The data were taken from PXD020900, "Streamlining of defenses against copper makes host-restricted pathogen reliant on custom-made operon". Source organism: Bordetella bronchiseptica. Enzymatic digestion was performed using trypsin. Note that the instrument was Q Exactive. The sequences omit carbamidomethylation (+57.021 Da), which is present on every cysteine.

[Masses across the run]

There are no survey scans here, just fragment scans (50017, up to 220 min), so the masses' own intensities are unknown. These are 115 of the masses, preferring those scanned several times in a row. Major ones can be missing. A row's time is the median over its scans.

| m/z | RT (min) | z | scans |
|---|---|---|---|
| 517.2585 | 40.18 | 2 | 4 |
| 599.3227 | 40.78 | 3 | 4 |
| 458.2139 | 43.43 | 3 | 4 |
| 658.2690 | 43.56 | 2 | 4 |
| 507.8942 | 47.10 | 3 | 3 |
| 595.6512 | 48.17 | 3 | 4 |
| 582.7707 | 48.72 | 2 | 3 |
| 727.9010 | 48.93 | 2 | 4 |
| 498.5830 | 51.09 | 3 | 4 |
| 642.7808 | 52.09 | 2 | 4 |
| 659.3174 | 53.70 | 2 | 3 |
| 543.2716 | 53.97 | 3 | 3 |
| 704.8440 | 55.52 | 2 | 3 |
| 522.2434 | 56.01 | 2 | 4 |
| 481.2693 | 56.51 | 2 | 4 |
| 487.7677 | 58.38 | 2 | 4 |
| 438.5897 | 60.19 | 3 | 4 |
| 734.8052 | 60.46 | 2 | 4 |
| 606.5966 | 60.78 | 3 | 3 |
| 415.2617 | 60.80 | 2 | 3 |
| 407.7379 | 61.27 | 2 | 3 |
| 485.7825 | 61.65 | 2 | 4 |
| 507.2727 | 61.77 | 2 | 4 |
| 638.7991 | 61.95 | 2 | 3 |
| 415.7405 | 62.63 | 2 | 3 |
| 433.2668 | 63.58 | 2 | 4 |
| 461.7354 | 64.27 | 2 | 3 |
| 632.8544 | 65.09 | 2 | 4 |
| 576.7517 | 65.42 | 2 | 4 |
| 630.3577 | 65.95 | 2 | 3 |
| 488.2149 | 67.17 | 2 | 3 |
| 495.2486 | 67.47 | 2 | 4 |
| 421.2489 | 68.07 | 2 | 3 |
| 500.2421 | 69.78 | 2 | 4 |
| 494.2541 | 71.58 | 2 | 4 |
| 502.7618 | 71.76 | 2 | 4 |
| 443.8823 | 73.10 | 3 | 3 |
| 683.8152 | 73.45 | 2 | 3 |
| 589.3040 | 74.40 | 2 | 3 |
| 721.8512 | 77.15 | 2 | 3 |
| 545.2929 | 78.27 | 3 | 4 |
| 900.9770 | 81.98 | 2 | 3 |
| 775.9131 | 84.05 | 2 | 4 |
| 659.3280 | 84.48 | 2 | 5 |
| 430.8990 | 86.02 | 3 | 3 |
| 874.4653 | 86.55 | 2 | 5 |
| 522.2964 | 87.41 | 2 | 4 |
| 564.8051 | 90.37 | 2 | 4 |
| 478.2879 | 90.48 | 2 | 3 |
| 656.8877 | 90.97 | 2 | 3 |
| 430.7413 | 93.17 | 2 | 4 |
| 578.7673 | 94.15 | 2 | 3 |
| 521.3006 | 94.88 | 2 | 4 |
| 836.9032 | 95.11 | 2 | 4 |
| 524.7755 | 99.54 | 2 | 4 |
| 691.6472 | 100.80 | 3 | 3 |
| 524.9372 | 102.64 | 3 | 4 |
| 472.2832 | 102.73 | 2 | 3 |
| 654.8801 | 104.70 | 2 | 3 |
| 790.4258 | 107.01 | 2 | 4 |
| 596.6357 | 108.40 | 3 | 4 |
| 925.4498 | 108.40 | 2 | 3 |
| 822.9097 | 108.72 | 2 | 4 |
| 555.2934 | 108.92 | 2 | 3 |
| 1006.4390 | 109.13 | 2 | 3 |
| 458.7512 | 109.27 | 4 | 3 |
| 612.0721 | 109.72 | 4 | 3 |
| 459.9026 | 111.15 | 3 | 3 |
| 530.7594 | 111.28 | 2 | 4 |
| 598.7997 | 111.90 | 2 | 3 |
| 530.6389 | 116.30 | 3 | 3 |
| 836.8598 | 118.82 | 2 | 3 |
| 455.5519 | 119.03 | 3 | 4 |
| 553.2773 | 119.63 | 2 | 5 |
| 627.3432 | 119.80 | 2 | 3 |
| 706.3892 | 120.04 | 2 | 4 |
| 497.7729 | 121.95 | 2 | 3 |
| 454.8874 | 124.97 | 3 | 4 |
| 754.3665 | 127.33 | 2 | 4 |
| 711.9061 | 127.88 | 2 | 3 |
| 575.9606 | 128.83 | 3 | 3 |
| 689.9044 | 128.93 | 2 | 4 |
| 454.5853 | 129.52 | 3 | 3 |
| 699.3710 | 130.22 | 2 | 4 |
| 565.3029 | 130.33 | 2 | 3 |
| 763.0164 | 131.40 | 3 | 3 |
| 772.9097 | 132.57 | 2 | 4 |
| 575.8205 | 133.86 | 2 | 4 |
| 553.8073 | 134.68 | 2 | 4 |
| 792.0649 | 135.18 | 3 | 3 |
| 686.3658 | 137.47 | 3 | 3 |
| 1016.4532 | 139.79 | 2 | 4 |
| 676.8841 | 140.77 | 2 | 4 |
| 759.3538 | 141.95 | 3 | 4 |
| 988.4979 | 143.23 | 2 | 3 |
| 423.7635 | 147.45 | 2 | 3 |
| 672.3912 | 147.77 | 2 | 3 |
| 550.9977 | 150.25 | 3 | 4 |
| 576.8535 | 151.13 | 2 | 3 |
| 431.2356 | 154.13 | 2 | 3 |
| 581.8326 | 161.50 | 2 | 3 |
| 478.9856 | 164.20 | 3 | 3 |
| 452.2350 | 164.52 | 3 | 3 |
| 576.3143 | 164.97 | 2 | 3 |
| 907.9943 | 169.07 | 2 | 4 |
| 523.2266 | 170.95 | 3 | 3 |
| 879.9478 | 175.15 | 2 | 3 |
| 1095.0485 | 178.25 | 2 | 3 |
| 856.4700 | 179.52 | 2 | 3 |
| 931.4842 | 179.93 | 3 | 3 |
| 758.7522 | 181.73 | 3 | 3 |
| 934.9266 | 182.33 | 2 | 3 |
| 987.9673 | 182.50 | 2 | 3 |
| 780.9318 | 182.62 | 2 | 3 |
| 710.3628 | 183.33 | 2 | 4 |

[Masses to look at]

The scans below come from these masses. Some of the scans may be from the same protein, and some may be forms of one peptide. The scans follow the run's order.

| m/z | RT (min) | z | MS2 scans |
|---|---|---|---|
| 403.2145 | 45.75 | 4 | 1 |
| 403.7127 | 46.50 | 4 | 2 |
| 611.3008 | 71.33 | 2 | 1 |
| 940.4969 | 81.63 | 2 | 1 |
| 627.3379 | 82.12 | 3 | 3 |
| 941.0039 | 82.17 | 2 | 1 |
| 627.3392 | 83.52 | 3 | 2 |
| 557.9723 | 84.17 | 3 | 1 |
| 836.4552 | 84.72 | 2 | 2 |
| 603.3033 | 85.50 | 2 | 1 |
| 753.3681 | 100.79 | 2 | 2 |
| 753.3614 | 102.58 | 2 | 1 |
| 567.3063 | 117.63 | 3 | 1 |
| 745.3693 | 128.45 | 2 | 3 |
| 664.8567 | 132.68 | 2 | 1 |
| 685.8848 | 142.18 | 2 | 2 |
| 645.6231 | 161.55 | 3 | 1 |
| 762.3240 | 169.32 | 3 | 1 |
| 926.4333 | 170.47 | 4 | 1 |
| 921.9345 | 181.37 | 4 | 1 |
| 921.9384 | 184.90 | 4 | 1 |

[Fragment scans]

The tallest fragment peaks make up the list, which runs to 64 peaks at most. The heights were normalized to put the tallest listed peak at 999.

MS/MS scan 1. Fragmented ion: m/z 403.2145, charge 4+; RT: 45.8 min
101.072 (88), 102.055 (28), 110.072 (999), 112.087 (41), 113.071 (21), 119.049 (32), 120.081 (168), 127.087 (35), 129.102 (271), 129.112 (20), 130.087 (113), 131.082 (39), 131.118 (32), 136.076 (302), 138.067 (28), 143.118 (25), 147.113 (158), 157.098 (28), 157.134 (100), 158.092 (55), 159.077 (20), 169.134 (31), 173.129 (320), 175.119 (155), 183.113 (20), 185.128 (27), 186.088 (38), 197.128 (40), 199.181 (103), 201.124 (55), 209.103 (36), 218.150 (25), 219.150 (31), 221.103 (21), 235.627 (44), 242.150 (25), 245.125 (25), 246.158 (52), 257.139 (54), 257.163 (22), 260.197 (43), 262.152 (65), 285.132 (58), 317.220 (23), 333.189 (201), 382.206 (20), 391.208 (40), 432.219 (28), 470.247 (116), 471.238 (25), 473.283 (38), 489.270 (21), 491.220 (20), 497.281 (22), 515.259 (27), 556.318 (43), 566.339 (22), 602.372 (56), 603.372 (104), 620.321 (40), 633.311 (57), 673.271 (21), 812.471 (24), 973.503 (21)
Hits:
1) HFVGRPSPVYHASR | very high, 99%
Source protein: Tryptophan synthase beta chain (trpB, Q7WD04)
Ion assignments: 175.119 y1+ | 262.152 y2+ | 333.189 y3+ | 470.247 y4+ | 235.627 y4++ | 633.311 y5+ | 285.132 b2+ | 391.208 b7++ | 489.270 b9++ | 158.092 y1-NH3+ | 245.125 y2-NH3+ | 382.206 b7-H2O++ | 257.139 a2+ | 129.102 internal VG-CO | 131.082 internal AS-CO | 157.098 internal VG | 159.077 internal AS | 169.134 internal PV-CO | 197.128 internal PV | 209.103 internal HA | 471.238 internal VYHA | 110.072 imm(H) | 112.087 imm(R-NH3) | 120.081 imm(F) | 129.112 imm(R) | 136.076 imm(Y)

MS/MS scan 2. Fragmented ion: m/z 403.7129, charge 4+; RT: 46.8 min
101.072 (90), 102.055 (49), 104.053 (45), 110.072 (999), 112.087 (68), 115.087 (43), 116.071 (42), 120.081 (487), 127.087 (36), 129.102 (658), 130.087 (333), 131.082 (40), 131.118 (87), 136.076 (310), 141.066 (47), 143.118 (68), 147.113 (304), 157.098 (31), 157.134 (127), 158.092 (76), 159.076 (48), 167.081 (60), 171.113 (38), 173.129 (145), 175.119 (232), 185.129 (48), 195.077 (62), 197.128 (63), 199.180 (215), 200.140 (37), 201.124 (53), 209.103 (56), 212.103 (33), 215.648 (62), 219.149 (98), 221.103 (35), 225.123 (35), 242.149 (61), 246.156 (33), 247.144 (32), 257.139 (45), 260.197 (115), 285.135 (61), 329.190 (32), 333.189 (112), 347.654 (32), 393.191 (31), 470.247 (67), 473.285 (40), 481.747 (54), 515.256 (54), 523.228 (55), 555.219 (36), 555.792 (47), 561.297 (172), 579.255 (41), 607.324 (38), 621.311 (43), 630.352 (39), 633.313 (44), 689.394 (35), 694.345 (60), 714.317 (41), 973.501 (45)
Hits:
1) HFVGRPSPVYHASR as its M+2 isotope | low, 55%
Source protein: Tryptophan synthase beta chain (trpB, Q7WD04), if the peptide is right
Ion assignments: 175.119 y1+ | 333.189 y3+ | 470.247 y4+ | 633.313 y5+ | 285.135 b2+ | 158.092 y1-NH3+ | 257.139 a2+ | 110.072 imm(H) | 112.087 imm(R-NH3) | 120.081 imm(F) | 136.076 imm(Y)

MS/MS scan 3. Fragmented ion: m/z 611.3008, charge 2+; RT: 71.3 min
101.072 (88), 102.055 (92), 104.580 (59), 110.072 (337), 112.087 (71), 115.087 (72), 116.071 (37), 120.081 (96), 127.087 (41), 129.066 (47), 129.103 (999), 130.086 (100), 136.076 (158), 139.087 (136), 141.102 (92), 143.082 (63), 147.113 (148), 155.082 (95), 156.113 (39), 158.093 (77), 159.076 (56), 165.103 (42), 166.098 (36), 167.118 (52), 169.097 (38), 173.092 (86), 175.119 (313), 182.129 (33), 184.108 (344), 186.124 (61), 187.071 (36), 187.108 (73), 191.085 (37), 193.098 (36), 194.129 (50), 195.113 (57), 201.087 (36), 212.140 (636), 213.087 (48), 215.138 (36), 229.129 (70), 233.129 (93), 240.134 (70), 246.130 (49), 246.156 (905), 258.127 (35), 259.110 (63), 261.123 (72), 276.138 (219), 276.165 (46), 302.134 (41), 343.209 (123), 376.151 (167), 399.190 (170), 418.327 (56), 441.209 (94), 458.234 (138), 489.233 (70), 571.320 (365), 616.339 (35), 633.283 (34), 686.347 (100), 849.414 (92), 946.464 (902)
Hits:
1) M[+15.9949]KPYDLPDAR | very high, 98%
Source protein: Tryptophan synthase beta chain (trpB, Q7WD04)
Ion assignments: 175.119 y1+ | 246.156 y2+ | 458.234 y4+ | 571.320 y5+ | 686.347 y6+ | 849.414 y7+ | 946.464 y8+ | 276.138 b2+ | 158.093 y1-NH3+ | 229.129 y2-NH3+ | 441.209 y4-NH3+ | 212.140 b2-CH4SO+ | 258.127 b2-H2O+ | 259.110 b2-NH3+ | 376.151 internal PYD | 489.233 internal PYDL | 112.087 imm(R-NH3) | 136.076 imm(Y)

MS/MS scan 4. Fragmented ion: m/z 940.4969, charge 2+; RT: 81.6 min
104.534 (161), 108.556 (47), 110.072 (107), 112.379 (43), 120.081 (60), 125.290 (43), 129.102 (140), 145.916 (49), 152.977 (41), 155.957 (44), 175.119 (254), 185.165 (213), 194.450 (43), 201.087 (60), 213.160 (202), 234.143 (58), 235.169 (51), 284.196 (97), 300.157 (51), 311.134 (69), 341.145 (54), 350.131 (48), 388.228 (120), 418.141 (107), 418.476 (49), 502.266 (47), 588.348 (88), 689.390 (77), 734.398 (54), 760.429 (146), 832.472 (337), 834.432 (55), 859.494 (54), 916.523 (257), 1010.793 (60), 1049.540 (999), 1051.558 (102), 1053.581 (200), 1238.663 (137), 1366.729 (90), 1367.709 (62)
Hits:
1) VIAETGAGQHGVATATVAAR | high, 90%
Source protein: Tryptophan synthase beta chain (trpB, Q7WD04)
Ion assignments: 175.119 y1+ | 588.348 y6+ | 689.390 y7+ | 760.429 y8+ | 859.494 y9+ | 916.523 y10+ | 1053.581 y11+ | 1238.663 y13+ | 1366.729 y15+ | 734.398 y16++ | 834.432 y18++ | 213.160 b2+ | 284.196 b3+ | 185.165 a2+ | 201.087 internal AE | 110.072 imm(H)

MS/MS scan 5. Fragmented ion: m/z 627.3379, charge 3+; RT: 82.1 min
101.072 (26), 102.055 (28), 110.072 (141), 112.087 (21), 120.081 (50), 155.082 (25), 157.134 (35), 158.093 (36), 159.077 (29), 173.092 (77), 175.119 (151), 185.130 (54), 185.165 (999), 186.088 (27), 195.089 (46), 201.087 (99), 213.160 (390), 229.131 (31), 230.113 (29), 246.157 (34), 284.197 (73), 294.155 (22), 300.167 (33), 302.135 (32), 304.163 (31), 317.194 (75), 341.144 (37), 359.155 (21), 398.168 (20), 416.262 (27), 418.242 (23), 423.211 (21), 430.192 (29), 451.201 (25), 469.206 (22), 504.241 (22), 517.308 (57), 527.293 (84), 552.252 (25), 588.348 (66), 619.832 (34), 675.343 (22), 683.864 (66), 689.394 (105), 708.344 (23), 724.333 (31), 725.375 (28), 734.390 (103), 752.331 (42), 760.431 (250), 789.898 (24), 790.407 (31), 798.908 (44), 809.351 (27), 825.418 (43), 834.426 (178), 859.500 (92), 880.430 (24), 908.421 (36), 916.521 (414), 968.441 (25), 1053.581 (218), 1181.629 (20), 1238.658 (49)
Same neutral mass as scan 4, in a different charge state and at about the same time. Recurring here: that scan's y7+, y8+, y9+, y10+, y11+, y13+, y16++ and y18++.
Hits:
1) VIAETGAGQHGVATATVAAR | very high, 99%
Source protein: Tryptophan synthase beta chain (trpB, Q7WD04)
Ion assignments: 175.119 y1+ | 246.157 y2+ | 317.194 y3+ | 416.262 y4+ | 517.308 y5+ | 588.348 y6+ | 689.394 y7+ | 760.431 y8+ | 859.500 y9+ | 916.521 y10+ | 1053.581 y11+ | 527.293 y11++ | 1181.629 y12+ | 1238.658 y13+ | 619.832 y13++ | 683.864 y15++ | 734.390 y16++ | 798.908 y17++ | 834.426 y18++ | 213.160 b2+ | 284.197 b3+ | 158.093 y1-NH3+ | 229.131 y2-NH3+ | 300.167 y3-NH3+ | 725.375 y16-H2O++ | 789.898 y17-H2O++ | 825.418 y18-H2O++ | 185.165 a2+ | 155.082 internal AT-H2O | 157.134 internal IA-CO | 159.077 internal TG | 173.092 internal AT | 185.130 internal IA | 186.088 internal GQ | 195.089 internal HG | 201.087 internal AE | 230.113 internal TGA | 294.155 internal HGV | 302.135 internal AET | 359.155 internal AETG | 101.072 imm(Q) | 102.055 imm(E) | 110.072 imm(H) | 112.087 imm(R-NH3) | 790.407 y17-H2O++ iso1

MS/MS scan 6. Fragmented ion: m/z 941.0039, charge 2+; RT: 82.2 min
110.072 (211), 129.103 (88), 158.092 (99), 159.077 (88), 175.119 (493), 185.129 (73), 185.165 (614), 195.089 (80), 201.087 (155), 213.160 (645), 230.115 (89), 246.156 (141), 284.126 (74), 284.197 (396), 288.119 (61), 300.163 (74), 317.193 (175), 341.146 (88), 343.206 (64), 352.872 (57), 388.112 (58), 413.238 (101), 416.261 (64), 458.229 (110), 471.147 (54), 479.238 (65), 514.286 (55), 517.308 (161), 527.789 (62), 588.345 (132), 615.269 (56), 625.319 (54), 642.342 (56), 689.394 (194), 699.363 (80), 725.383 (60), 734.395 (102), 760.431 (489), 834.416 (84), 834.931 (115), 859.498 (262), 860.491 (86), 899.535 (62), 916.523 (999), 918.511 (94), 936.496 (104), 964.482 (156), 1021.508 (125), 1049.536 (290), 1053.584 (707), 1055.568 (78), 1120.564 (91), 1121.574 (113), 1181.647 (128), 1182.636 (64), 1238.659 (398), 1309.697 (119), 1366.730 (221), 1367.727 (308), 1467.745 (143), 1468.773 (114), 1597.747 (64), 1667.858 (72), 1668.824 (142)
Hits:
1) VIAETGAGQHGVATATVAAR as its M+1 isotope | very high, 99%
Source protein: Tryptophan synthase beta chain (trpB, Q7WD04)
Ion assignments: 175.119 y1+ | 246.156 y2+ | 317.193 y3+ | 416.261 y4+ | 517.308 y5+ | 588.345 y6+ | 689.394 y7+ | 760.431 y8+ | 859.498 y9+ | 916.523 y10+ | 1053.584 y11+ | 1181.647 y12+ | 1238.659 y13+ | 1309.697 y14+ | 1366.730 y15+ | 1467.745 y16+ | 734.395 y16++ | 1667.858 y18+ | 834.416 y18++ | 213.160 b2+ | 284.197 b3+ | 413.238 b4+ | 514.286 b5+ | 642.342 b7+ | 699.363 b8+ | 964.482 b10+ | 1021.508 b11+ | 1120.564 b12+ | 158.092 y1-NH3+ | 300.163 y3-NH3+ | 725.383 y16-H2O++ | 185.165 a2+ | 936.496 a10+ | 159.077 internal TG | 185.129 internal IA | 195.089 internal HG | 201.087 internal AE | 230.115 internal TGA | 288.119 internal ETG | 110.072 imm(H) | 1121.574 b12+ iso1 | 1367.727 y15+ iso1

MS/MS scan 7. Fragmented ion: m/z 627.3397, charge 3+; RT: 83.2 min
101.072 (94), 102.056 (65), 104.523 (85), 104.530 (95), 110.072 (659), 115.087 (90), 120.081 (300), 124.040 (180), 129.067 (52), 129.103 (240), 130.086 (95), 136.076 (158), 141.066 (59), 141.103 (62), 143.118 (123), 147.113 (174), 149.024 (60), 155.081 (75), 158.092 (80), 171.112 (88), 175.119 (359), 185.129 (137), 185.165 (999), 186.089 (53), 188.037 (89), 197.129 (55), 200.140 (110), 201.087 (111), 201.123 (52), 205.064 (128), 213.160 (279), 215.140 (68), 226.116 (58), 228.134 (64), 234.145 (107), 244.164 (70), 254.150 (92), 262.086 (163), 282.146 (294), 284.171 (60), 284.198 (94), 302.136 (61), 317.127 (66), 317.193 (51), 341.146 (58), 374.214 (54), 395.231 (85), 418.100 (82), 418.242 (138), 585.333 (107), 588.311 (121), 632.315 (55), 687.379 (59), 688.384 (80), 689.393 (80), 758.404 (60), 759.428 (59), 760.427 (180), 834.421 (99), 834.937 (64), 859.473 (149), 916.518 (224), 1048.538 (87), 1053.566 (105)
The same precursor as scan 5. Recurring here: scan 5's b3+, y1+, y3+, y7+, y8+, y10+, y11+ and y18++.
Hits:
1) VIAETGAGQHGVATATVAAR | high, 90%
Source protein: Tryptophan synthase beta chain (trpB, Q7WD04)
Ion assignments: 175.119 y1+ | 317.193 y3+ | 689.393 y7+ | 760.427 y8+ | 916.518 y10+ | 1053.566 y11+ | 834.421 y18++ | 213.160 b2+ | 284.198 b3+ | 158.092 y1-NH3+ | 395.231 b4-H2O+ | 185.165 a2+ | 186.089 internal GAG | 228.134 internal GVA | 302.136 internal AET | 101.072 imm(Q) | 102.056 imm(E) | 110.072 imm(H)

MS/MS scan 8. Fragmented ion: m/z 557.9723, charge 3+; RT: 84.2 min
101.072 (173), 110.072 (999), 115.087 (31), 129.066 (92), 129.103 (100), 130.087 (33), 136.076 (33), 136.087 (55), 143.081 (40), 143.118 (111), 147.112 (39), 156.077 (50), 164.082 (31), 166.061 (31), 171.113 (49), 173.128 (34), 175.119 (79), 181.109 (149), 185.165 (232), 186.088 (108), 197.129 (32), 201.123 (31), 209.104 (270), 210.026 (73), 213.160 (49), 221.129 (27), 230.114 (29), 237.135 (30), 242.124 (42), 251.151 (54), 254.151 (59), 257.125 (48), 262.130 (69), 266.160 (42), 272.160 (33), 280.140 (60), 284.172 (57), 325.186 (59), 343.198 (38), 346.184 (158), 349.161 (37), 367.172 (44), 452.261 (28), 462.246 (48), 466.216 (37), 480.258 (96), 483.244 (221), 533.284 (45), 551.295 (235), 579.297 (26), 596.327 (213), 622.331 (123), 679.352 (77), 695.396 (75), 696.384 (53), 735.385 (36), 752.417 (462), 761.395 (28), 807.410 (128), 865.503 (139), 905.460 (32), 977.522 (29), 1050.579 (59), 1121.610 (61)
Hits:
1) HAASLAAGQIGVLHGNR | very high, 99%
Source protein: Tryptophan synthase beta chain (trpB, Q7WD04)
Ion assignments: 175.119 y1+ | 346.184 y3+ | 483.244 y4+ | 242.124 y4++ | 596.327 y5+ | 695.396 y6+ | 752.417 y7+ | 865.503 y8+ | 1050.579 y10+ | 1121.610 y11+ | 209.104 b2+ | 280.140 b3+ | 367.172 b4+ | 480.258 b5+ | 551.295 b6+ | 622.331 b7+ | 679.352 b8+ | 807.410 b9+ | 977.522 b11+ | 466.216 y4-NH3+ | 579.297 y5-NH3+ | 735.385 y7-NH3+ | 262.130 b3-H2O+ | 349.161 b4-H2O+ | 462.246 b5-H2O+ | 533.284 b6-H2O+ | 181.109 a2+ | 452.261 a5+ | 115.087 internal AA-CO | 129.066 internal AG | 143.081 internal AA | 143.118 internal IG-CO | 171.113 internal IG | 173.128 internal SL-CO | 185.165 internal VL-CO | 186.088 internal GQ | 201.123 internal SL | 213.160 internal VL | 230.114 internal AAS | 251.151 internal LH | 254.151 internal ASL-H2O | 257.125 internal AGQ | 272.160 internal ASL | 343.198 internal AASL | 101.072 imm(Q) | 110.072 imm(H)

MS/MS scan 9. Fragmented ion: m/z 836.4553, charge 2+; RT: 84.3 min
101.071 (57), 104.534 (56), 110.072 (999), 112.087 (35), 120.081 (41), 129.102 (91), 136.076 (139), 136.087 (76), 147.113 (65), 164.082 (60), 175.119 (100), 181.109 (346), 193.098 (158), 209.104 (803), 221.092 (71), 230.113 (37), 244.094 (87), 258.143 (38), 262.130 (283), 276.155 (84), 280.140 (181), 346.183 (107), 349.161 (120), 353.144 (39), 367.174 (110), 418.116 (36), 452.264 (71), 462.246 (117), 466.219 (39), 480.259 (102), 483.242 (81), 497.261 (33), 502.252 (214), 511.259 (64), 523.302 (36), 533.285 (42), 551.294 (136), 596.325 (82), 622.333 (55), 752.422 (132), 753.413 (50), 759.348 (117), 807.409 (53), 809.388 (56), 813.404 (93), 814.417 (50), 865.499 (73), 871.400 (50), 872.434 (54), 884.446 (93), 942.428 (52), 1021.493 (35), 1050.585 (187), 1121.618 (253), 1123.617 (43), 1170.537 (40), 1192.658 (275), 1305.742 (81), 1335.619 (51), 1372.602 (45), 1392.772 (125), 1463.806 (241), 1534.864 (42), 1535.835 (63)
The same neutral mass as scan 8, in a different charge state and at about the same time. Shared peaks include that scan's y1+, y3+, y4+, y5+, y7+, y8+, y10+ and y11+.
Hits:
1) HAASLAAGQIGVLHGNR | very high, 99%
Source protein: Tryptophan synthase beta chain (trpB, Q7WD04)
Ion assignments: 175.119 y1+ | 346.183 y3+ | 483.242 y4+ | 596.325 y5+ | 752.422 y7+ | 865.499 y8+ | 1050.585 y10+ | 1121.618 y11+ | 1192.658 y12+ | 1305.742 y13+ | 1392.772 y14+ | 1463.806 y15+ | 1534.864 y16+ | 209.104 b2+ | 280.140 b3+ | 367.174 b4+ | 480.259 b5+ | 551.294 b6+ | 622.333 b7+ | 807.409 b9+ | 466.219 y4-NH3+ | 262.130 b3-H2O+ | 349.161 b4-H2O+ | 462.246 b5-H2O+ | 533.285 b6-H2O+ | 181.109 a2+ | 452.264 a5+ | 523.302 a6+ | 230.113 internal AAS | 101.071 imm(Q) | 110.072 imm(H) | 112.087 imm(R-NH3)

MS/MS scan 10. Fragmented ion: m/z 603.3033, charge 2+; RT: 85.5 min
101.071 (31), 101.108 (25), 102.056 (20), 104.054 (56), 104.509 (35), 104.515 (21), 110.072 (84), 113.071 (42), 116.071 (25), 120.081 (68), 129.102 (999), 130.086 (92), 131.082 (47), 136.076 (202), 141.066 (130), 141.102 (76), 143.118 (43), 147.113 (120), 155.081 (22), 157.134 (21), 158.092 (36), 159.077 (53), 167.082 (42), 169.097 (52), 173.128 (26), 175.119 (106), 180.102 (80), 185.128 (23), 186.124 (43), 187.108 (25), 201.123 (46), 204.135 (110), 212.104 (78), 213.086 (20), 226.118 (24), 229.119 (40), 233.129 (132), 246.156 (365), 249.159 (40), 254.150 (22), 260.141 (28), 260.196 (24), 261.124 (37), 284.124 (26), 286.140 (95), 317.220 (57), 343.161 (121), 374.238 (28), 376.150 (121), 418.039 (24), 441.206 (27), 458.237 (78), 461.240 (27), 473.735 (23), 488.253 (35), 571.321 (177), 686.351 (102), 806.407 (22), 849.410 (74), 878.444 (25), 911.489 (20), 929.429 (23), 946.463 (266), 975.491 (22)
Compared with scan 3, this peptide measures about 15.99 Da lighter. Shared peaks include that scan's y1+, y2+, y4+, y5+, y6+, y7+ and y8+. Moved by the same mass: scan 3's b2+ to 260.141.
Hits:
1) MKPYDLPDAR | very high, 99%
Source protein: Tryptophan synthase beta chain (trpB, Q7WD04)
Ion assignments: 175.119 y1+ | 246.156 y2+ | 458.237 y4+ | 571.321 y5+ | 686.351 y6+ | 849.410 y7+ | 946.463 y8+ | 473.735 y8++ | 260.141 b2+ | 158.092 y1-NH3+ | 441.206 y4-NH3+ | 929.429 y8-NH3+ | 284.124 internal PDA | 376.150 internal PYD | 101.108 imm(K) | 104.054 imm(M) | 136.076 imm(Y)

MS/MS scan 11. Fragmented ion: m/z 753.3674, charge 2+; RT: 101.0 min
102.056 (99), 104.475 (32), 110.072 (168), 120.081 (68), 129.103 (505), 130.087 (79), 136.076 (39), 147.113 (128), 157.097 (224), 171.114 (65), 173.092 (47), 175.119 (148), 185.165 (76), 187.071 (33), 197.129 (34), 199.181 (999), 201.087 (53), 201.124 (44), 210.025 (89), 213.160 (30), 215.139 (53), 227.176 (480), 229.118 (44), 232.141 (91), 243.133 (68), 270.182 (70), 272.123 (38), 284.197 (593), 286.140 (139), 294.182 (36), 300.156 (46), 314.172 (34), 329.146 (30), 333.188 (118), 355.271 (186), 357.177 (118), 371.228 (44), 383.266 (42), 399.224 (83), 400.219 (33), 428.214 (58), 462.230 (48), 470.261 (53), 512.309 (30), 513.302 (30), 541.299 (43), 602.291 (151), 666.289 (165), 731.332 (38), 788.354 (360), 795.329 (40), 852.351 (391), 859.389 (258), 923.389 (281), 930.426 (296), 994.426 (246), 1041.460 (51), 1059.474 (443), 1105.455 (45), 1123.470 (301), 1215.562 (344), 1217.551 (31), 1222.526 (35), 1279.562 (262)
Hits:
1) LIGVEAAGEGM[+15.9949]ETGR | very high, 99%
Source protein: Tryptophan synthase beta chain (trpB, Q7WD04)
Ion assignments: 175.119 y1+ | 232.141 y2+ | 333.188 y3+ | 462.230 y4+ | 666.289 y6+ | 795.329 y7+ | 852.351 y8+ | 923.389 y9+ | 994.426 y10+ | 1123.470 y11+ | 1279.562 y13+ | 227.176 b2+ | 284.197 b3+ | 383.266 b4+ | 512.309 b5+ | 602.291 y6-CH4SO+ | 731.332 y7-CH4SO+ | 788.354 y8-CH4SO+ | 859.389 y9-CH4SO+ | 930.426 y10-CH4SO+ | 1059.474 y11-CH4SO+ | 1105.455 y11-H2O+ | 1215.562 y13-CH4SO+ | 199.181 a2+ | 355.271 a4+ | 129.103 internal GV-CO | 157.097 internal GV | 171.114 internal IG | 173.092 internal EA-CO | 187.071 internal GE | 201.087 internal EA | 201.124 internal VE-CO | 229.118 internal VE | 270.182 internal IGV | 272.123 internal EAA | 286.140 internal GVE | 300.156 internal VEA | 329.146 internal EAAG | 357.177 internal GVEA | 399.224 internal IGVE | 102.056 imm(E)

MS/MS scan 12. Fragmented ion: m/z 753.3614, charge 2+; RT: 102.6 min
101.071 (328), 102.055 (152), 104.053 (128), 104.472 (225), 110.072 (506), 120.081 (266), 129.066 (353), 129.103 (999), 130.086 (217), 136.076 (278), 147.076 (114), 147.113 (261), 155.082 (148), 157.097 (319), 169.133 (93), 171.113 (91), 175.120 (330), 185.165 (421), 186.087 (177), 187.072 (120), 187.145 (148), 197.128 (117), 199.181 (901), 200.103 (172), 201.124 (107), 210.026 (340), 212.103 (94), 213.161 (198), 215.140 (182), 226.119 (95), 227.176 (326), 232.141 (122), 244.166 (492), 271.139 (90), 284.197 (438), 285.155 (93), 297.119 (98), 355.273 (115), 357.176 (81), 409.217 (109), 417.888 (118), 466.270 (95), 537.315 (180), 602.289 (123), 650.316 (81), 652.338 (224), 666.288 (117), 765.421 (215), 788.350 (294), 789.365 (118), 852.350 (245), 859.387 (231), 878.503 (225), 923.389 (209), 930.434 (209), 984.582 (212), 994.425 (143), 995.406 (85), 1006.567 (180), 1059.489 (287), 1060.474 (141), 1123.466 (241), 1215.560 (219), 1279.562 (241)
The same precursor as scan 11, but 2 min later. Shared peaks include scan 11's y1+, y2+, y6+, y8+, y9+, y10+, y11+ and y13+.
Hits:
1) LIGVEAAGEGM[+15.9949]ETGR | high, 90%
Source protein: Tryptophan synthase beta chain (trpB, Q7WD04)
Ion assignments: 175.120 y1+ | 232.141 y2+ | 666.288 y6+ | 852.350 y8+ | 923.389 y9+ | 994.425 y10+ | 1123.466 y11+ | 1279.562 y13+ | 227.176 b2+ | 284.197 b3+ | 602.289 y6-CH4SO+ | 788.350 y8-CH4SO+ | 859.387 y9-CH4SO+ | 930.434 y10-CH4SO+ | 1215.560 y13-CH4SO+ | 199.181 a2+ | 357.176 internal GVEA | 102.055 imm(E) | 104.053 imm(M)
Probable second peptide in the scan: AGADGQQLLDAYRK (2+), giving 129.066 b2+ | 147.113 y1+ | 200.103 b3+ | 537.315 y4+ | 652.338 y5+ | 765.421 y6+ | 1006.567 y8+

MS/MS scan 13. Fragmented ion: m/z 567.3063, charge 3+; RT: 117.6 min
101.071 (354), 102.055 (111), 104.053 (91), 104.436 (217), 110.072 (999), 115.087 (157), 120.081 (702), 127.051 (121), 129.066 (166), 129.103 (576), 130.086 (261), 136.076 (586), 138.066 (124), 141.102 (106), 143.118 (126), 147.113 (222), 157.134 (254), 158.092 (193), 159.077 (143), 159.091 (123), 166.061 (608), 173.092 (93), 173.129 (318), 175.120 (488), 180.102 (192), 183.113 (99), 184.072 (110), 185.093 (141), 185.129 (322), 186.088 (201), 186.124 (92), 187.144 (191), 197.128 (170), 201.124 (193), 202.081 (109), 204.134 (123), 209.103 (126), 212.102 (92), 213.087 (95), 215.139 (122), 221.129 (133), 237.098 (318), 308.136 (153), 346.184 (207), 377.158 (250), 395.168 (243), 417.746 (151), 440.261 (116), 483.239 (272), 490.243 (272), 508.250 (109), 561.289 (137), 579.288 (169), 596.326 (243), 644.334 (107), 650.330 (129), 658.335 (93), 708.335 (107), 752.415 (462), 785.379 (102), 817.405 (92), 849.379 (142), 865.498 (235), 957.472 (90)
Compared with scan 9, this peptide measures about 28.00 Da heavier. Recurring here: scan 9's y1+, y3+, y4+, y5+, y7+ and y8+. Moved by the same mass: scan 9's b2+ to 237.098, b3+ to 308.136, b4+ to 395.168, b5+ to 508.250, b6+ to 579.288.
Hits:
1) [+27.9949]-HAASLAAGQIGVLHGNR | high, 90%
Source protein: Tryptophan synthase beta chain (trpB, Q7WD04)
Ion assignments: 175.120 y1+ | 346.184 y3+ | 483.239 y4+ | 596.326 y5+ | 752.415 y7+ | 865.498 y8+ | 166.061 b1+ | 237.098 b2+ | 308.136 b3+ | 395.168 b4+ | 508.250 b5+ | 579.288 b6+ | 650.330 b7+ | 158.092 y1-NH3+ | 377.158 b4-H2O+ | 490.243 b5-H2O+ | 817.405 b9-H2O+ | 138.066 a1+ | 209.103 a2+ | 129.066 internal AG | 157.134 internal LA-CO | 159.077 internal AS | 173.129 internal SL-CO | 183.113 internal SL-H2O | 185.129 internal LA | 186.088 internal GQ | 201.124 internal SL | 101.071 imm(Q) | 110.072 imm(H)

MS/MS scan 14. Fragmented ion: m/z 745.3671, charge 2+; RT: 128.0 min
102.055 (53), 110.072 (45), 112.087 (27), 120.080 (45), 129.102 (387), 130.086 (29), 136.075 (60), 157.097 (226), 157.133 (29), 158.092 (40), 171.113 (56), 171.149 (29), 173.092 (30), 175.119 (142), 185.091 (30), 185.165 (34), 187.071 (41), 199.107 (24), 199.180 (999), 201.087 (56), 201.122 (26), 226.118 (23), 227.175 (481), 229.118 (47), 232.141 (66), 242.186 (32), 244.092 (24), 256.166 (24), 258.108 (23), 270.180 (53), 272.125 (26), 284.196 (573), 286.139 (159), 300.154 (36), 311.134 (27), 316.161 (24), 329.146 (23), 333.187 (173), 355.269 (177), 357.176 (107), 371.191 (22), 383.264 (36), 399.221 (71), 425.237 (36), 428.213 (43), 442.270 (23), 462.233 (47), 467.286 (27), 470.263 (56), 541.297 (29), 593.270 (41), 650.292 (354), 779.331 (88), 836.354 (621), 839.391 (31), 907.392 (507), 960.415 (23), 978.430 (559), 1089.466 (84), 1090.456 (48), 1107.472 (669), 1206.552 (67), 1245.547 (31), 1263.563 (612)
Compared with scan 12, the neutral mass is about 15.99 Da lighter. The peaks in common include scan 12's b2+, b3+, y1+ and y2+. Moved by the same mass: scan 12's y6+ to 650.292, y8+ to 836.354, y9+ to 907.392, y10+ to 978.430, y11+ to 1107.472.
Hits:
1) LIGVEAAGEGMETGR | very high, 99%
Source protein: Tryptophan synthase beta chain (trpB, Q7WD04)
Ion assignments: 175.119 y1+ | 232.141 y2+ | 333.187 y3+ | 462.233 y4+ | 593.270 y5+ | 650.292 y6+ | 779.331 y7+ | 836.354 y8+ | 907.392 y9+ | 978.430 y10+ | 1107.472 y11+ | 1263.563 y13+ | 227.175 b2+ | 284.196 b3+ | 383.264 b4+ | 158.092 y1-NH3+ | 316.161 y3-NH3+ | 960.415 y10-H2O+ | 1089.466 y11-H2O+ | 1245.547 y13-H2O+ | 199.180 a2+ | 355.269 a4+ | 129.102 internal GV-CO | 157.097 internal GV | 171.113 internal IG | 173.092 internal EA-CO | 187.071 internal GE | 201.087 internal EA | 201.122 internal VE-CO | 229.118 internal VE | 244.092 internal GEG | 258.108 internal AGE | 270.180 internal IGV | 272.125 internal EAA | 286.139 internal GVE | 300.154 internal VEA | 329.146 internal EAAG | 357.176 internal GVEA | 371.191 internal VEAA | 399.221 internal IGVE | 102.055 imm(E) | 112.087 imm(R-NH3)

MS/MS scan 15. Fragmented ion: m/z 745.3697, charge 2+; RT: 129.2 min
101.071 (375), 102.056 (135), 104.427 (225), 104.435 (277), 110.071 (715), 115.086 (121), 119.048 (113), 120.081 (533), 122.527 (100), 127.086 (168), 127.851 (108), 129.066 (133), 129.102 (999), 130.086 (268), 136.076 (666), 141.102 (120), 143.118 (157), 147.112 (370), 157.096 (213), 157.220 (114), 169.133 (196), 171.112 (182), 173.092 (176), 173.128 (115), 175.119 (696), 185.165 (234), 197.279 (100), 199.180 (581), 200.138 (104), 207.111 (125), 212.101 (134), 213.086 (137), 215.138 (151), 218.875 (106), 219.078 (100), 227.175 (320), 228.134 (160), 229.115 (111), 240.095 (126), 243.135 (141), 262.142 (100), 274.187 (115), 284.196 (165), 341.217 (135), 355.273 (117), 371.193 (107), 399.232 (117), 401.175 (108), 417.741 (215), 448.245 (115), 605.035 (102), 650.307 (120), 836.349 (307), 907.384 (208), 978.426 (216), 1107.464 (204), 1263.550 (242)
The same precursor as scan 14. Recurring here: scan 14's b2+, b3+, y1+, y8+, y9+, y10+, y11+ and y13+.
Hits:
1) LIGVEAAGEGMETGR | very high, 99%
Source protein: Tryptophan synthase beta chain (trpB, Q7WD04)
Ion assignments: 175.119 y1+ | 836.349 y8+ | 907.384 y9+ | 978.426 y10+ | 1107.464 y11+ | 1263.550 y13+ | 227.175 b2+ | 284.196 b3+ | 199.180 a2+ | 102.056 imm(E)

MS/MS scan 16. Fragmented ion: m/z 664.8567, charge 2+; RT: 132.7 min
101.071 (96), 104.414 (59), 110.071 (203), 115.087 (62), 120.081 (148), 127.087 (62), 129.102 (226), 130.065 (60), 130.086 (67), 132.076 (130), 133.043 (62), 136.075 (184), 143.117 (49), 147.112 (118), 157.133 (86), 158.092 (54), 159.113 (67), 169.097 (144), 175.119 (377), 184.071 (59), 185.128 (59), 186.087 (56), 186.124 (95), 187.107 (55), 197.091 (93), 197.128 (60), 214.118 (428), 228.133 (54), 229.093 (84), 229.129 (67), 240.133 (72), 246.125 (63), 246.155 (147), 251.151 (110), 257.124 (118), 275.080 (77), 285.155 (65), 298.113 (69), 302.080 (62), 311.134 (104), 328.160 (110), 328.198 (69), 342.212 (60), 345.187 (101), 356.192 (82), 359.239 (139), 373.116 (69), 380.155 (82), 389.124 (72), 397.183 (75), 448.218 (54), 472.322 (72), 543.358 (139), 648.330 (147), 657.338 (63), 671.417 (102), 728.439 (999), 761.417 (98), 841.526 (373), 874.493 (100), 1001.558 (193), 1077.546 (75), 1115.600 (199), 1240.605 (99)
Hits:
1) VNNCIGQALLAR | very high, 99%
Source protein: Tryptophan synthase beta chain (trpB, Q7WD04)
Ion assignments: 175.119 y1+ | 246.155 y2+ | 359.239 y3+ | 472.322 y4+ | 543.358 y5+ | 671.417 y6+ | 728.439 y7+ | 841.526 y8+ | 1001.558 y9+ | 1115.600 y10+ | 214.118 b2+ | 328.160 b3+ | 158.092 y1-NH3+ | 229.129 y2-NH3+ | 342.212 y3-NH3+ | 197.091 b2-NH3+ | 311.134 b3-NH3+ | 186.124 a2+ | 157.133 internal AL-CO | 185.128 internal AL | 186.087 internal GQ | 229.093 internal NN | 257.124 internal GQA | 275.080 internal NC | 389.124 internal NNC | 101.071 imm(Q) | 133.043 imm(C(cam))

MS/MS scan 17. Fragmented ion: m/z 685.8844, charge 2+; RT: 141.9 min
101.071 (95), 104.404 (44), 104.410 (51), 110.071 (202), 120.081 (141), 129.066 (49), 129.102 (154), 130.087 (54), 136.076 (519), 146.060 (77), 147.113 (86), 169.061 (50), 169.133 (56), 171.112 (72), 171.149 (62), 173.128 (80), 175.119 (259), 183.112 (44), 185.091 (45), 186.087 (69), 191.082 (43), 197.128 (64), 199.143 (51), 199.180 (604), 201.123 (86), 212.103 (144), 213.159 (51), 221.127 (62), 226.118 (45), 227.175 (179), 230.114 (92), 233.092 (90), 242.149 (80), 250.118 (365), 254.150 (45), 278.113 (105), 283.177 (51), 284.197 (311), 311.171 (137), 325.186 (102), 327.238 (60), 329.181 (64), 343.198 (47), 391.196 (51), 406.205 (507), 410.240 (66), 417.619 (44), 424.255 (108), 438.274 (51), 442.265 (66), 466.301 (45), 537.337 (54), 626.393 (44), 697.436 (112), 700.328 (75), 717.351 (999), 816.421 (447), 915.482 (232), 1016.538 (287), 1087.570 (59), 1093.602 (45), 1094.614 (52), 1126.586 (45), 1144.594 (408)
Hits:
1) LLGATVVPVDSGSR | very high, 99%
Source protein: Tryptophan synthase beta chain (trpB, Q7WD04)
Ion assignments: 175.119 y1+ | 406.205 y4+ | 717.351 y7+ | 816.421 y8+ | 915.482 y9+ | 1016.538 y10+ | 1087.570 y11+ | 1144.594 y12+ | 227.175 b2+ | 284.197 b3+ | 700.328 y7-NH3+ | 1126.586 y12-H2O+ | 438.274 b5-H2O+ | 537.337 b6-H2O+ | 199.180 a2+ | 101.071 internal GA-CO | 129.066 internal GA | 169.133 internal VP-CO | 171.112 internal LG | 171.149 internal VV-CO | 173.128 internal TV-CO | 183.112 internal TV-H2O | 197.128 internal VP | 199.143 internal VV | 201.123 internal TV | 212.103 internal GAT-H2O | 230.114 internal GAT | 242.149 internal LGA | 329.181 internal GATV | 343.198 internal LGAT

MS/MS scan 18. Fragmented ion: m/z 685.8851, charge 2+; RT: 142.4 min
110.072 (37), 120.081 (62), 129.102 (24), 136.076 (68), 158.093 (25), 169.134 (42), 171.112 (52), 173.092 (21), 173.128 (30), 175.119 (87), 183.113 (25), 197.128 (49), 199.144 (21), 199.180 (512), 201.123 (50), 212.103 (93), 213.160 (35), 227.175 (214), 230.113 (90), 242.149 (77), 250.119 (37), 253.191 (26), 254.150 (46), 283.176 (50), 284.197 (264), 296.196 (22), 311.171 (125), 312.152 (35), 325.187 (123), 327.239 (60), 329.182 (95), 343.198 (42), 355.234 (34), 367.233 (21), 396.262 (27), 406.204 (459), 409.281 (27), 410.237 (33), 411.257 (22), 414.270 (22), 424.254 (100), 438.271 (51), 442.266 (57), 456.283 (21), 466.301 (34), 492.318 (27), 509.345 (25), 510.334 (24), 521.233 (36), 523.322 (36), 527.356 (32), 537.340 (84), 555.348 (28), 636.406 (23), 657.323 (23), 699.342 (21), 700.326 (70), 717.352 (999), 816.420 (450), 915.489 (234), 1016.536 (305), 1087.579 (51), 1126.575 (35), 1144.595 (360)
Same precursor as scan 17. Recurring here: scan 17's y1+, y4+, y7+, y8+, y9+, y10+, y11+ and y12+.
Hits:
1) LLGATVVPVDSGSR | very high, 99%
Source protein: Tryptophan synthase beta chain (trpB, Q7WD04)
Ion assignments: 175.119 y1+ | 406.204 y4+ | 521.233 y5+ | 717.352 y7+ | 816.420 y8+ | 915.489 y9+ | 1016.536 y10+ | 1087.579 y11+ | 1144.595 y12+ | 227.175 b2+ | 284.197 b3+ | 355.234 b4+ | 456.283 b5+ | 555.348 b6+ | 158.093 y1-NH3+ | 699.342 y7-H2O+ | 700.326 y7-NH3+ | 1126.575 y12-H2O+ | 438.271 b5-H2O+ | 537.340 b6-H2O+ | 636.406 b7-H2O+ | 199.180 a2+ | 327.239 a4+ | 527.356 a6+ | 169.134 internal VP-CO | 171.112 internal LG | 173.092 internal AT | 173.128 internal TV-CO | 183.113 internal TV-H2O | 197.128 internal VP | 199.144 internal VV | 201.123 internal TV | 212.103 internal GAT-H2O | 230.113 internal GAT | 242.149 internal LGA | 296.196 internal VVP | 329.182 internal GATV | 343.198 internal LGAT

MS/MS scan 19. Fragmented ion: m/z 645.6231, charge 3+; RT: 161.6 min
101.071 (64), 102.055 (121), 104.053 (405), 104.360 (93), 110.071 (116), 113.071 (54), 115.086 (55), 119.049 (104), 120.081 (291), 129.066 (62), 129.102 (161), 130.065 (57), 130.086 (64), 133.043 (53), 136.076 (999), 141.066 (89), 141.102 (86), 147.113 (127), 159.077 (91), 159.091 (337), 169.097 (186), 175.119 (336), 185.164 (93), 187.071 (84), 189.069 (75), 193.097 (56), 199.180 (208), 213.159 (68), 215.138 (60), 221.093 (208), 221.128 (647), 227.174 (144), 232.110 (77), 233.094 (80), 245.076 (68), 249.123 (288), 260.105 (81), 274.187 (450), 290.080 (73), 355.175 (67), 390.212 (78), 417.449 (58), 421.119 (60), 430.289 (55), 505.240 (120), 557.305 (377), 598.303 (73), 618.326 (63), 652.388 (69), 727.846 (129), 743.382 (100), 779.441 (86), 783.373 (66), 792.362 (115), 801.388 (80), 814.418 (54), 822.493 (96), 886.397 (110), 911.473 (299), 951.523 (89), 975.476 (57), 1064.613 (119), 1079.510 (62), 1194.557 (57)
Hits:
1) YGMECVVFMGSEDVRR | high, 90%
Source protein: Tryptophan synthase beta chain (trpB, Q7WD04)
Ion assignments: 175.119 y1+ | 430.289 y3+ | 598.303 y10++ | 727.846 y12++ | 792.362 y13++ | 886.397 y15++ | 221.093 b2+ | 743.382 y6-H2O+ | 801.388 y7-NH3+ | 783.373 y13-H2O++ | 193.097 a2+ | 421.119 internal MEC | 102.055 imm(E) | 104.053 imm(M) | 120.081 imm(F) | 133.043 imm(C(cam)) | 136.076 imm(Y)

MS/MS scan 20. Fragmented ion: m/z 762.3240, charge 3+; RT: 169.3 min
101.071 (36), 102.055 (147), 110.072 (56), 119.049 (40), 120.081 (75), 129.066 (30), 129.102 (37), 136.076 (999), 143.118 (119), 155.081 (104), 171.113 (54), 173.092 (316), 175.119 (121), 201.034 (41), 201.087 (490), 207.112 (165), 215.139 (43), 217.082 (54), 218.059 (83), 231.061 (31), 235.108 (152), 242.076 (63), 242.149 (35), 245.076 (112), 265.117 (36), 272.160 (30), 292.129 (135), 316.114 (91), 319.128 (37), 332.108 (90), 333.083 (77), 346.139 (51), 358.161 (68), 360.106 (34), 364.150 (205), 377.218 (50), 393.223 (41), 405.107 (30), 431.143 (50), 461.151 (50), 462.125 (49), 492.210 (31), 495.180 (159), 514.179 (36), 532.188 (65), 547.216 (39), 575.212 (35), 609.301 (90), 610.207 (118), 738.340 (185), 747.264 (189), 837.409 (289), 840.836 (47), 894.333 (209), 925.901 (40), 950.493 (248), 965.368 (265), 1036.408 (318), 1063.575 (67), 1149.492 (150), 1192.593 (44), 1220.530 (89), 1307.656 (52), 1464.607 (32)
Hits:
1) AEYAGITDDEALAAFHDCCR | very high, 99%
Source protein: Tryptophan synthase beta chain (trpB, Q7WD04)
Ion assignments: 175.119 y1+ | 495.180 y3+ | 610.207 y4+ | 747.264 y5+ | 894.333 y6+ | 965.368 y7+ | 1036.408 y8+ | 1149.492 y9+ | 1220.530 y10+ | 1464.607 y12+ | 840.836 y14++ | 925.901 y16++ | 201.087 b2+ | 364.150 b3+ | 492.210 b5+ | 346.139 b3-H2O+ | 173.092 a2+ | 101.071 internal AG-CO | 129.066 internal AG | 143.118 internal GI-CO | 171.113 internal GI | 207.112 internal YA-CO | 215.139 internal IT | 217.082 internal TD | 231.061 internal DD | 235.108 internal YA | 242.149 internal AGI | 245.076 internal DE | 272.160 internal GIT | 292.129 internal YAG | 316.114 internal DEA | 332.108 internal TDD | 360.106 internal DDE | 431.143 internal DDEA | 461.151 internal TDDE | 102.055 imm(E) | 110.072 imm(H) | 120.081 imm(F) | 136.076 imm(Y)
Probable second peptide in the scan: GCDELLVESEFAR (2+), giving 218.059 b2+ | 333.083 b3+ | 393.223 y3+ | 462.125 b4+ | 575.212 b5+ | 609.301 y5+ | 738.340 y6+ | 837.409 y7+ | 950.493 y8+ | 1063.575 y9+

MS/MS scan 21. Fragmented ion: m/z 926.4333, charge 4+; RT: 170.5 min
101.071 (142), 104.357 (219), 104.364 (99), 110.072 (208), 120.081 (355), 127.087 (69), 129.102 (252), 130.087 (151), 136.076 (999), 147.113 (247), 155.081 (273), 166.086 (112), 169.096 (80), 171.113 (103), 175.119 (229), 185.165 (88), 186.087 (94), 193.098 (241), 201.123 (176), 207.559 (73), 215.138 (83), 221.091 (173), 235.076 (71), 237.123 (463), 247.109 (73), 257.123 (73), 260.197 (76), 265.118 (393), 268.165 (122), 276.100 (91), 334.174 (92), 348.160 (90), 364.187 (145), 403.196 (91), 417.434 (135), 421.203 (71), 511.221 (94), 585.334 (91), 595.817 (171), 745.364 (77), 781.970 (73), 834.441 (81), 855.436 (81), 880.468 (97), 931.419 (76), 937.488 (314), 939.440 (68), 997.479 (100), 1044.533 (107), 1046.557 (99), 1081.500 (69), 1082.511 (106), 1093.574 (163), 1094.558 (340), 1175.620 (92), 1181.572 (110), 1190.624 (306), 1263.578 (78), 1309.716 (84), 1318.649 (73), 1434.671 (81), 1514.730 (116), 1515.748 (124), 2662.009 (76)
Hits:
1) TYVM[+15.9949]QN[+0.9840]ADGQVQETHSVSAGLDYPGVGPEHAWLK as its M+1 isotope | low, 45%
2) TYVM[+15.9949]QNADGQVQ[+0.9840]ETHSVSAGLDYPGVGPEHAWLK as its M+1 isotope | very low, 10%
3) TYVM[+15.9949]QNADGQ[+0.9840]VQETHSVSAGLDYPGVGPEHAWLK as its M+1 isotope | very low, 10%
4) TYVM[+15.9949]QNADGQVQETHSVSAGLDYPGVGPEHAWLK as its M+2 isotope | very low, 10%
Source protein: Tryptophan synthase beta chain (trpB, Q7WD04), if the peptide is right
Ion assignments (top candidate): 147.113 y1+ | 260.197 y2+ | 880.468 y7+ | 937.488 y8+ | 1093.574 y10+ | 1190.624 y11+ | 595.817 y11++ | 855.436 y16++ | 265.118 b2+ | 364.187 b3+ | 511.221 b4+ | 129.102 y1-H2O+ | 130.087 y1-NH3+ | 247.109 b2-H2O+ | 237.123 a2+ | 127.087 internal PG-CO | 155.081 internal PG | 171.113 internal GL | 186.087 internal GQ | 276.100 internal M[+15.9949]Q | 101.071 imm(Q) | 110.072 imm(H) | 136.076 imm(Y)

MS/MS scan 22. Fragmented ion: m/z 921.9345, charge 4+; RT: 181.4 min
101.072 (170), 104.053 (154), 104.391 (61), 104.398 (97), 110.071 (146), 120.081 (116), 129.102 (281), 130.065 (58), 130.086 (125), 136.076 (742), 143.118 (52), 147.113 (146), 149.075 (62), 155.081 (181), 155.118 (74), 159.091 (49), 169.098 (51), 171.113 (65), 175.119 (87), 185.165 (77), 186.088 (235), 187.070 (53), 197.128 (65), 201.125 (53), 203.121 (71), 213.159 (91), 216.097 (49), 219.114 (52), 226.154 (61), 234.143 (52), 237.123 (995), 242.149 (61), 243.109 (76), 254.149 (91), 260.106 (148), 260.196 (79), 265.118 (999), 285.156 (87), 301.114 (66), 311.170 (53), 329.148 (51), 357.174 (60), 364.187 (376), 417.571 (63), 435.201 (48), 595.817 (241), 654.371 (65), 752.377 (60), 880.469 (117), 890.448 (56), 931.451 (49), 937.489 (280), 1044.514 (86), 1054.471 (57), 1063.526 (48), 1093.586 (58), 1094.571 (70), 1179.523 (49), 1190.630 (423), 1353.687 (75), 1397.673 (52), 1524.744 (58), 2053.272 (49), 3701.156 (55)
Hits:
1) TYVMQNADGQVQETHSVSAGLDYPGVGPEHAWLK | high, 90%
Source protein: Tryptophan synthase beta chain (trpB, Q7WD04)
Ion assignments: 147.113 y1+ | 260.196 y2+ | 654.371 y5+ | 880.469 y7+ | 937.489 y8+ | 1093.586 y10+ | 1190.630 y11+ | 595.817 y11++ | 1353.687 y12+ | 265.118 b2+ | 364.187 b3+ | 129.102 y1-H2O+ | 130.086 y1-NH3+ | 237.123 a2+ | 143.118 internal GL-CO | 155.081 internal PG | 171.113 internal GL | 186.088 internal NA | 187.070 internal AD | 216.097 internal SAG | 242.149 internal AGL | 243.109 internal QN | 254.149 internal PGV | 260.106 internal MQ | 285.156 internal GQV | 301.114 internal NAD | 311.170 internal PGVG | 357.174 internal VQE | 435.201 internal PEHA | 101.072 imm(Q) | 104.053 imm(M) | 110.071 imm(H) | 136.076 imm(Y) | 159.091 imm(W)

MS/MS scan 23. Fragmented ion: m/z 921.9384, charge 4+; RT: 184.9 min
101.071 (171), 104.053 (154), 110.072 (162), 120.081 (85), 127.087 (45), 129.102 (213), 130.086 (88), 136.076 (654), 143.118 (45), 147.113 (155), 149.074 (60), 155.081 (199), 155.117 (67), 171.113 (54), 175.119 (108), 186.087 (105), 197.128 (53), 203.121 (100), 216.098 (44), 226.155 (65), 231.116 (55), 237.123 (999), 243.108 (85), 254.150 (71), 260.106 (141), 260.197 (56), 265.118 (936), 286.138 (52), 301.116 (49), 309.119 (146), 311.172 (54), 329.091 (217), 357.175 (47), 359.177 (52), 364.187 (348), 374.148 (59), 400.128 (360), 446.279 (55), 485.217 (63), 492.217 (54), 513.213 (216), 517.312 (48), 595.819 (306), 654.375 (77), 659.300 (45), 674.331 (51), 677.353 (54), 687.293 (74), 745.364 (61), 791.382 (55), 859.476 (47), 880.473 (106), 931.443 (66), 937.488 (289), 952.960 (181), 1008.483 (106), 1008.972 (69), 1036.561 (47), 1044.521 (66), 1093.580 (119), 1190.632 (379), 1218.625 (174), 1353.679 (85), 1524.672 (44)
The same precursor as scan 22, but 4 min later. Recurring here: scan 22's y1+, y2+, y5+, y7+, y8+, y10+, y11+ and y11++.
Hits:
1) TYVMQNADGQVQETHSVSAGLDYPGVGPEHAWLK | high, 90%
Source protein: Tryptophan synthase beta chain (trpB, Q7WD04)
Ion assignments: 147.113 y1+ | 260.197 y2+ | 446.279 y3+ | 517.312 y4+ | 654.375 y5+ | 880.473 y7+ | 937.488 y8+ | 1036.561 y9+ | 1093.580 y10+ | 1190.632 y11+ | 595.819 y11++ | 677.353 y12++ | 265.118 b2+ | 364.187 b3+ | 129.102 y1-H2O+ | 130.086 y1-NH3+ | 237.123 a2+ | 127.087 internal PG-CO | 143.118 internal GL-CO | 155.081 internal PG | 171.113 internal GL | 186.087 internal NA | 203.121 internal VM-CO | 216.098 internal SAG | 231.116 internal VM | 243.108 internal QN | 254.150 internal PGV | 260.106 internal MQ | 286.138 internal GLD | 301.116 internal NAD | 311.172 internal PGVG | 357.175 internal VQE | 359.177 internal VMQ | 374.148 internal MQN | 101.071 imm(Q) | 104.053 imm(M) | 110.072 imm(H) | 136.076 imm(Y)

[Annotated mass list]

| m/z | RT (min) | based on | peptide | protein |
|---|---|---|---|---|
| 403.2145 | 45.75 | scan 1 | HFVGRPSPVYHASR | trpB |
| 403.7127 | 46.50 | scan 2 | HFVGRPSPVYHASR as its M+2 isotope (uncertain) | trpB, if the peptide is right |
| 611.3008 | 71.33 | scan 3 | M[+15.9949]KPYDLPDAR | trpB |
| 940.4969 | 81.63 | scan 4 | VIAETGAGQHGVATATVAAR | trpB |
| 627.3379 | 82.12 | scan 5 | VIAETGAGQHGVATATVAAR | trpB |
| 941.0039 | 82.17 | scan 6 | VIAETGAGQHGVATATVAAR as its M+1 isotope | trpB |
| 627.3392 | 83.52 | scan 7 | VIAETGAGQHGVATATVAAR | trpB |
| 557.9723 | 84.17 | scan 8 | HAASLAAGQIGVLHGNR | trpB |
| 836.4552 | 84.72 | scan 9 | HAASLAAGQIGVLHGNR | trpB |
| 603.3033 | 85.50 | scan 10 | MKPYDLPDAR | trpB |
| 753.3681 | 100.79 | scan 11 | LIGVEAAGEGM[+15.9949]ETGR | trpB |
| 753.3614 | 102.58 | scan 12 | LIGVEAAGEGM[+15.9949]ETGR | trpB |
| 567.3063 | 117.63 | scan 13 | [+27.9949]-HAASLAAGQIGVLHGNR | trpB |
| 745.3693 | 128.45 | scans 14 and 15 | LIGVEAAGEGMETGR | trpB |
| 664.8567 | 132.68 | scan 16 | VNNCIGQALLAR | trpB |
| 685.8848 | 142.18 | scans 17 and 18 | LLGATVVPVDSGSR | trpB |
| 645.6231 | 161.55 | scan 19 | YGMECVVFMGSEDVRR | trpB |
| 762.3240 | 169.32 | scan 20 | AEYAGITDDEALAAFHDCCR | trpB |
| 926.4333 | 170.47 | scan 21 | TYVM[+15.9949]QN[+0.9840]ADGQVQETHSVSAGLDYPGVGPEHAWLK as its M+1 isotope (only a guess) | trpB, if the peptide is right |
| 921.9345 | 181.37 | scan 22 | TYVMQNADGQVQETHSVSAGLDYPGVGPEHAWLK | trpB |
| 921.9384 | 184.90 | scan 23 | TYVMQNADGQVQETHSVSAGLDYPGVGPEHAWLK | trpB |

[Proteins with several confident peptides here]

- Scans 1, 3, 4, 5, 6, 7, 8, 9, 10, 11, 12, 13, 14, 15, 16, 17, 18, 19, 20, 22 and 23: 10 peptides of Tryptophan synthase beta chain (trpB, Q7WD04). These scans cover residues 1-10, 55-68, 93-104, 111-146, 156-169, 257-322 and 327-346 of its 399 residues. Scans 2 and 21 may belong here too.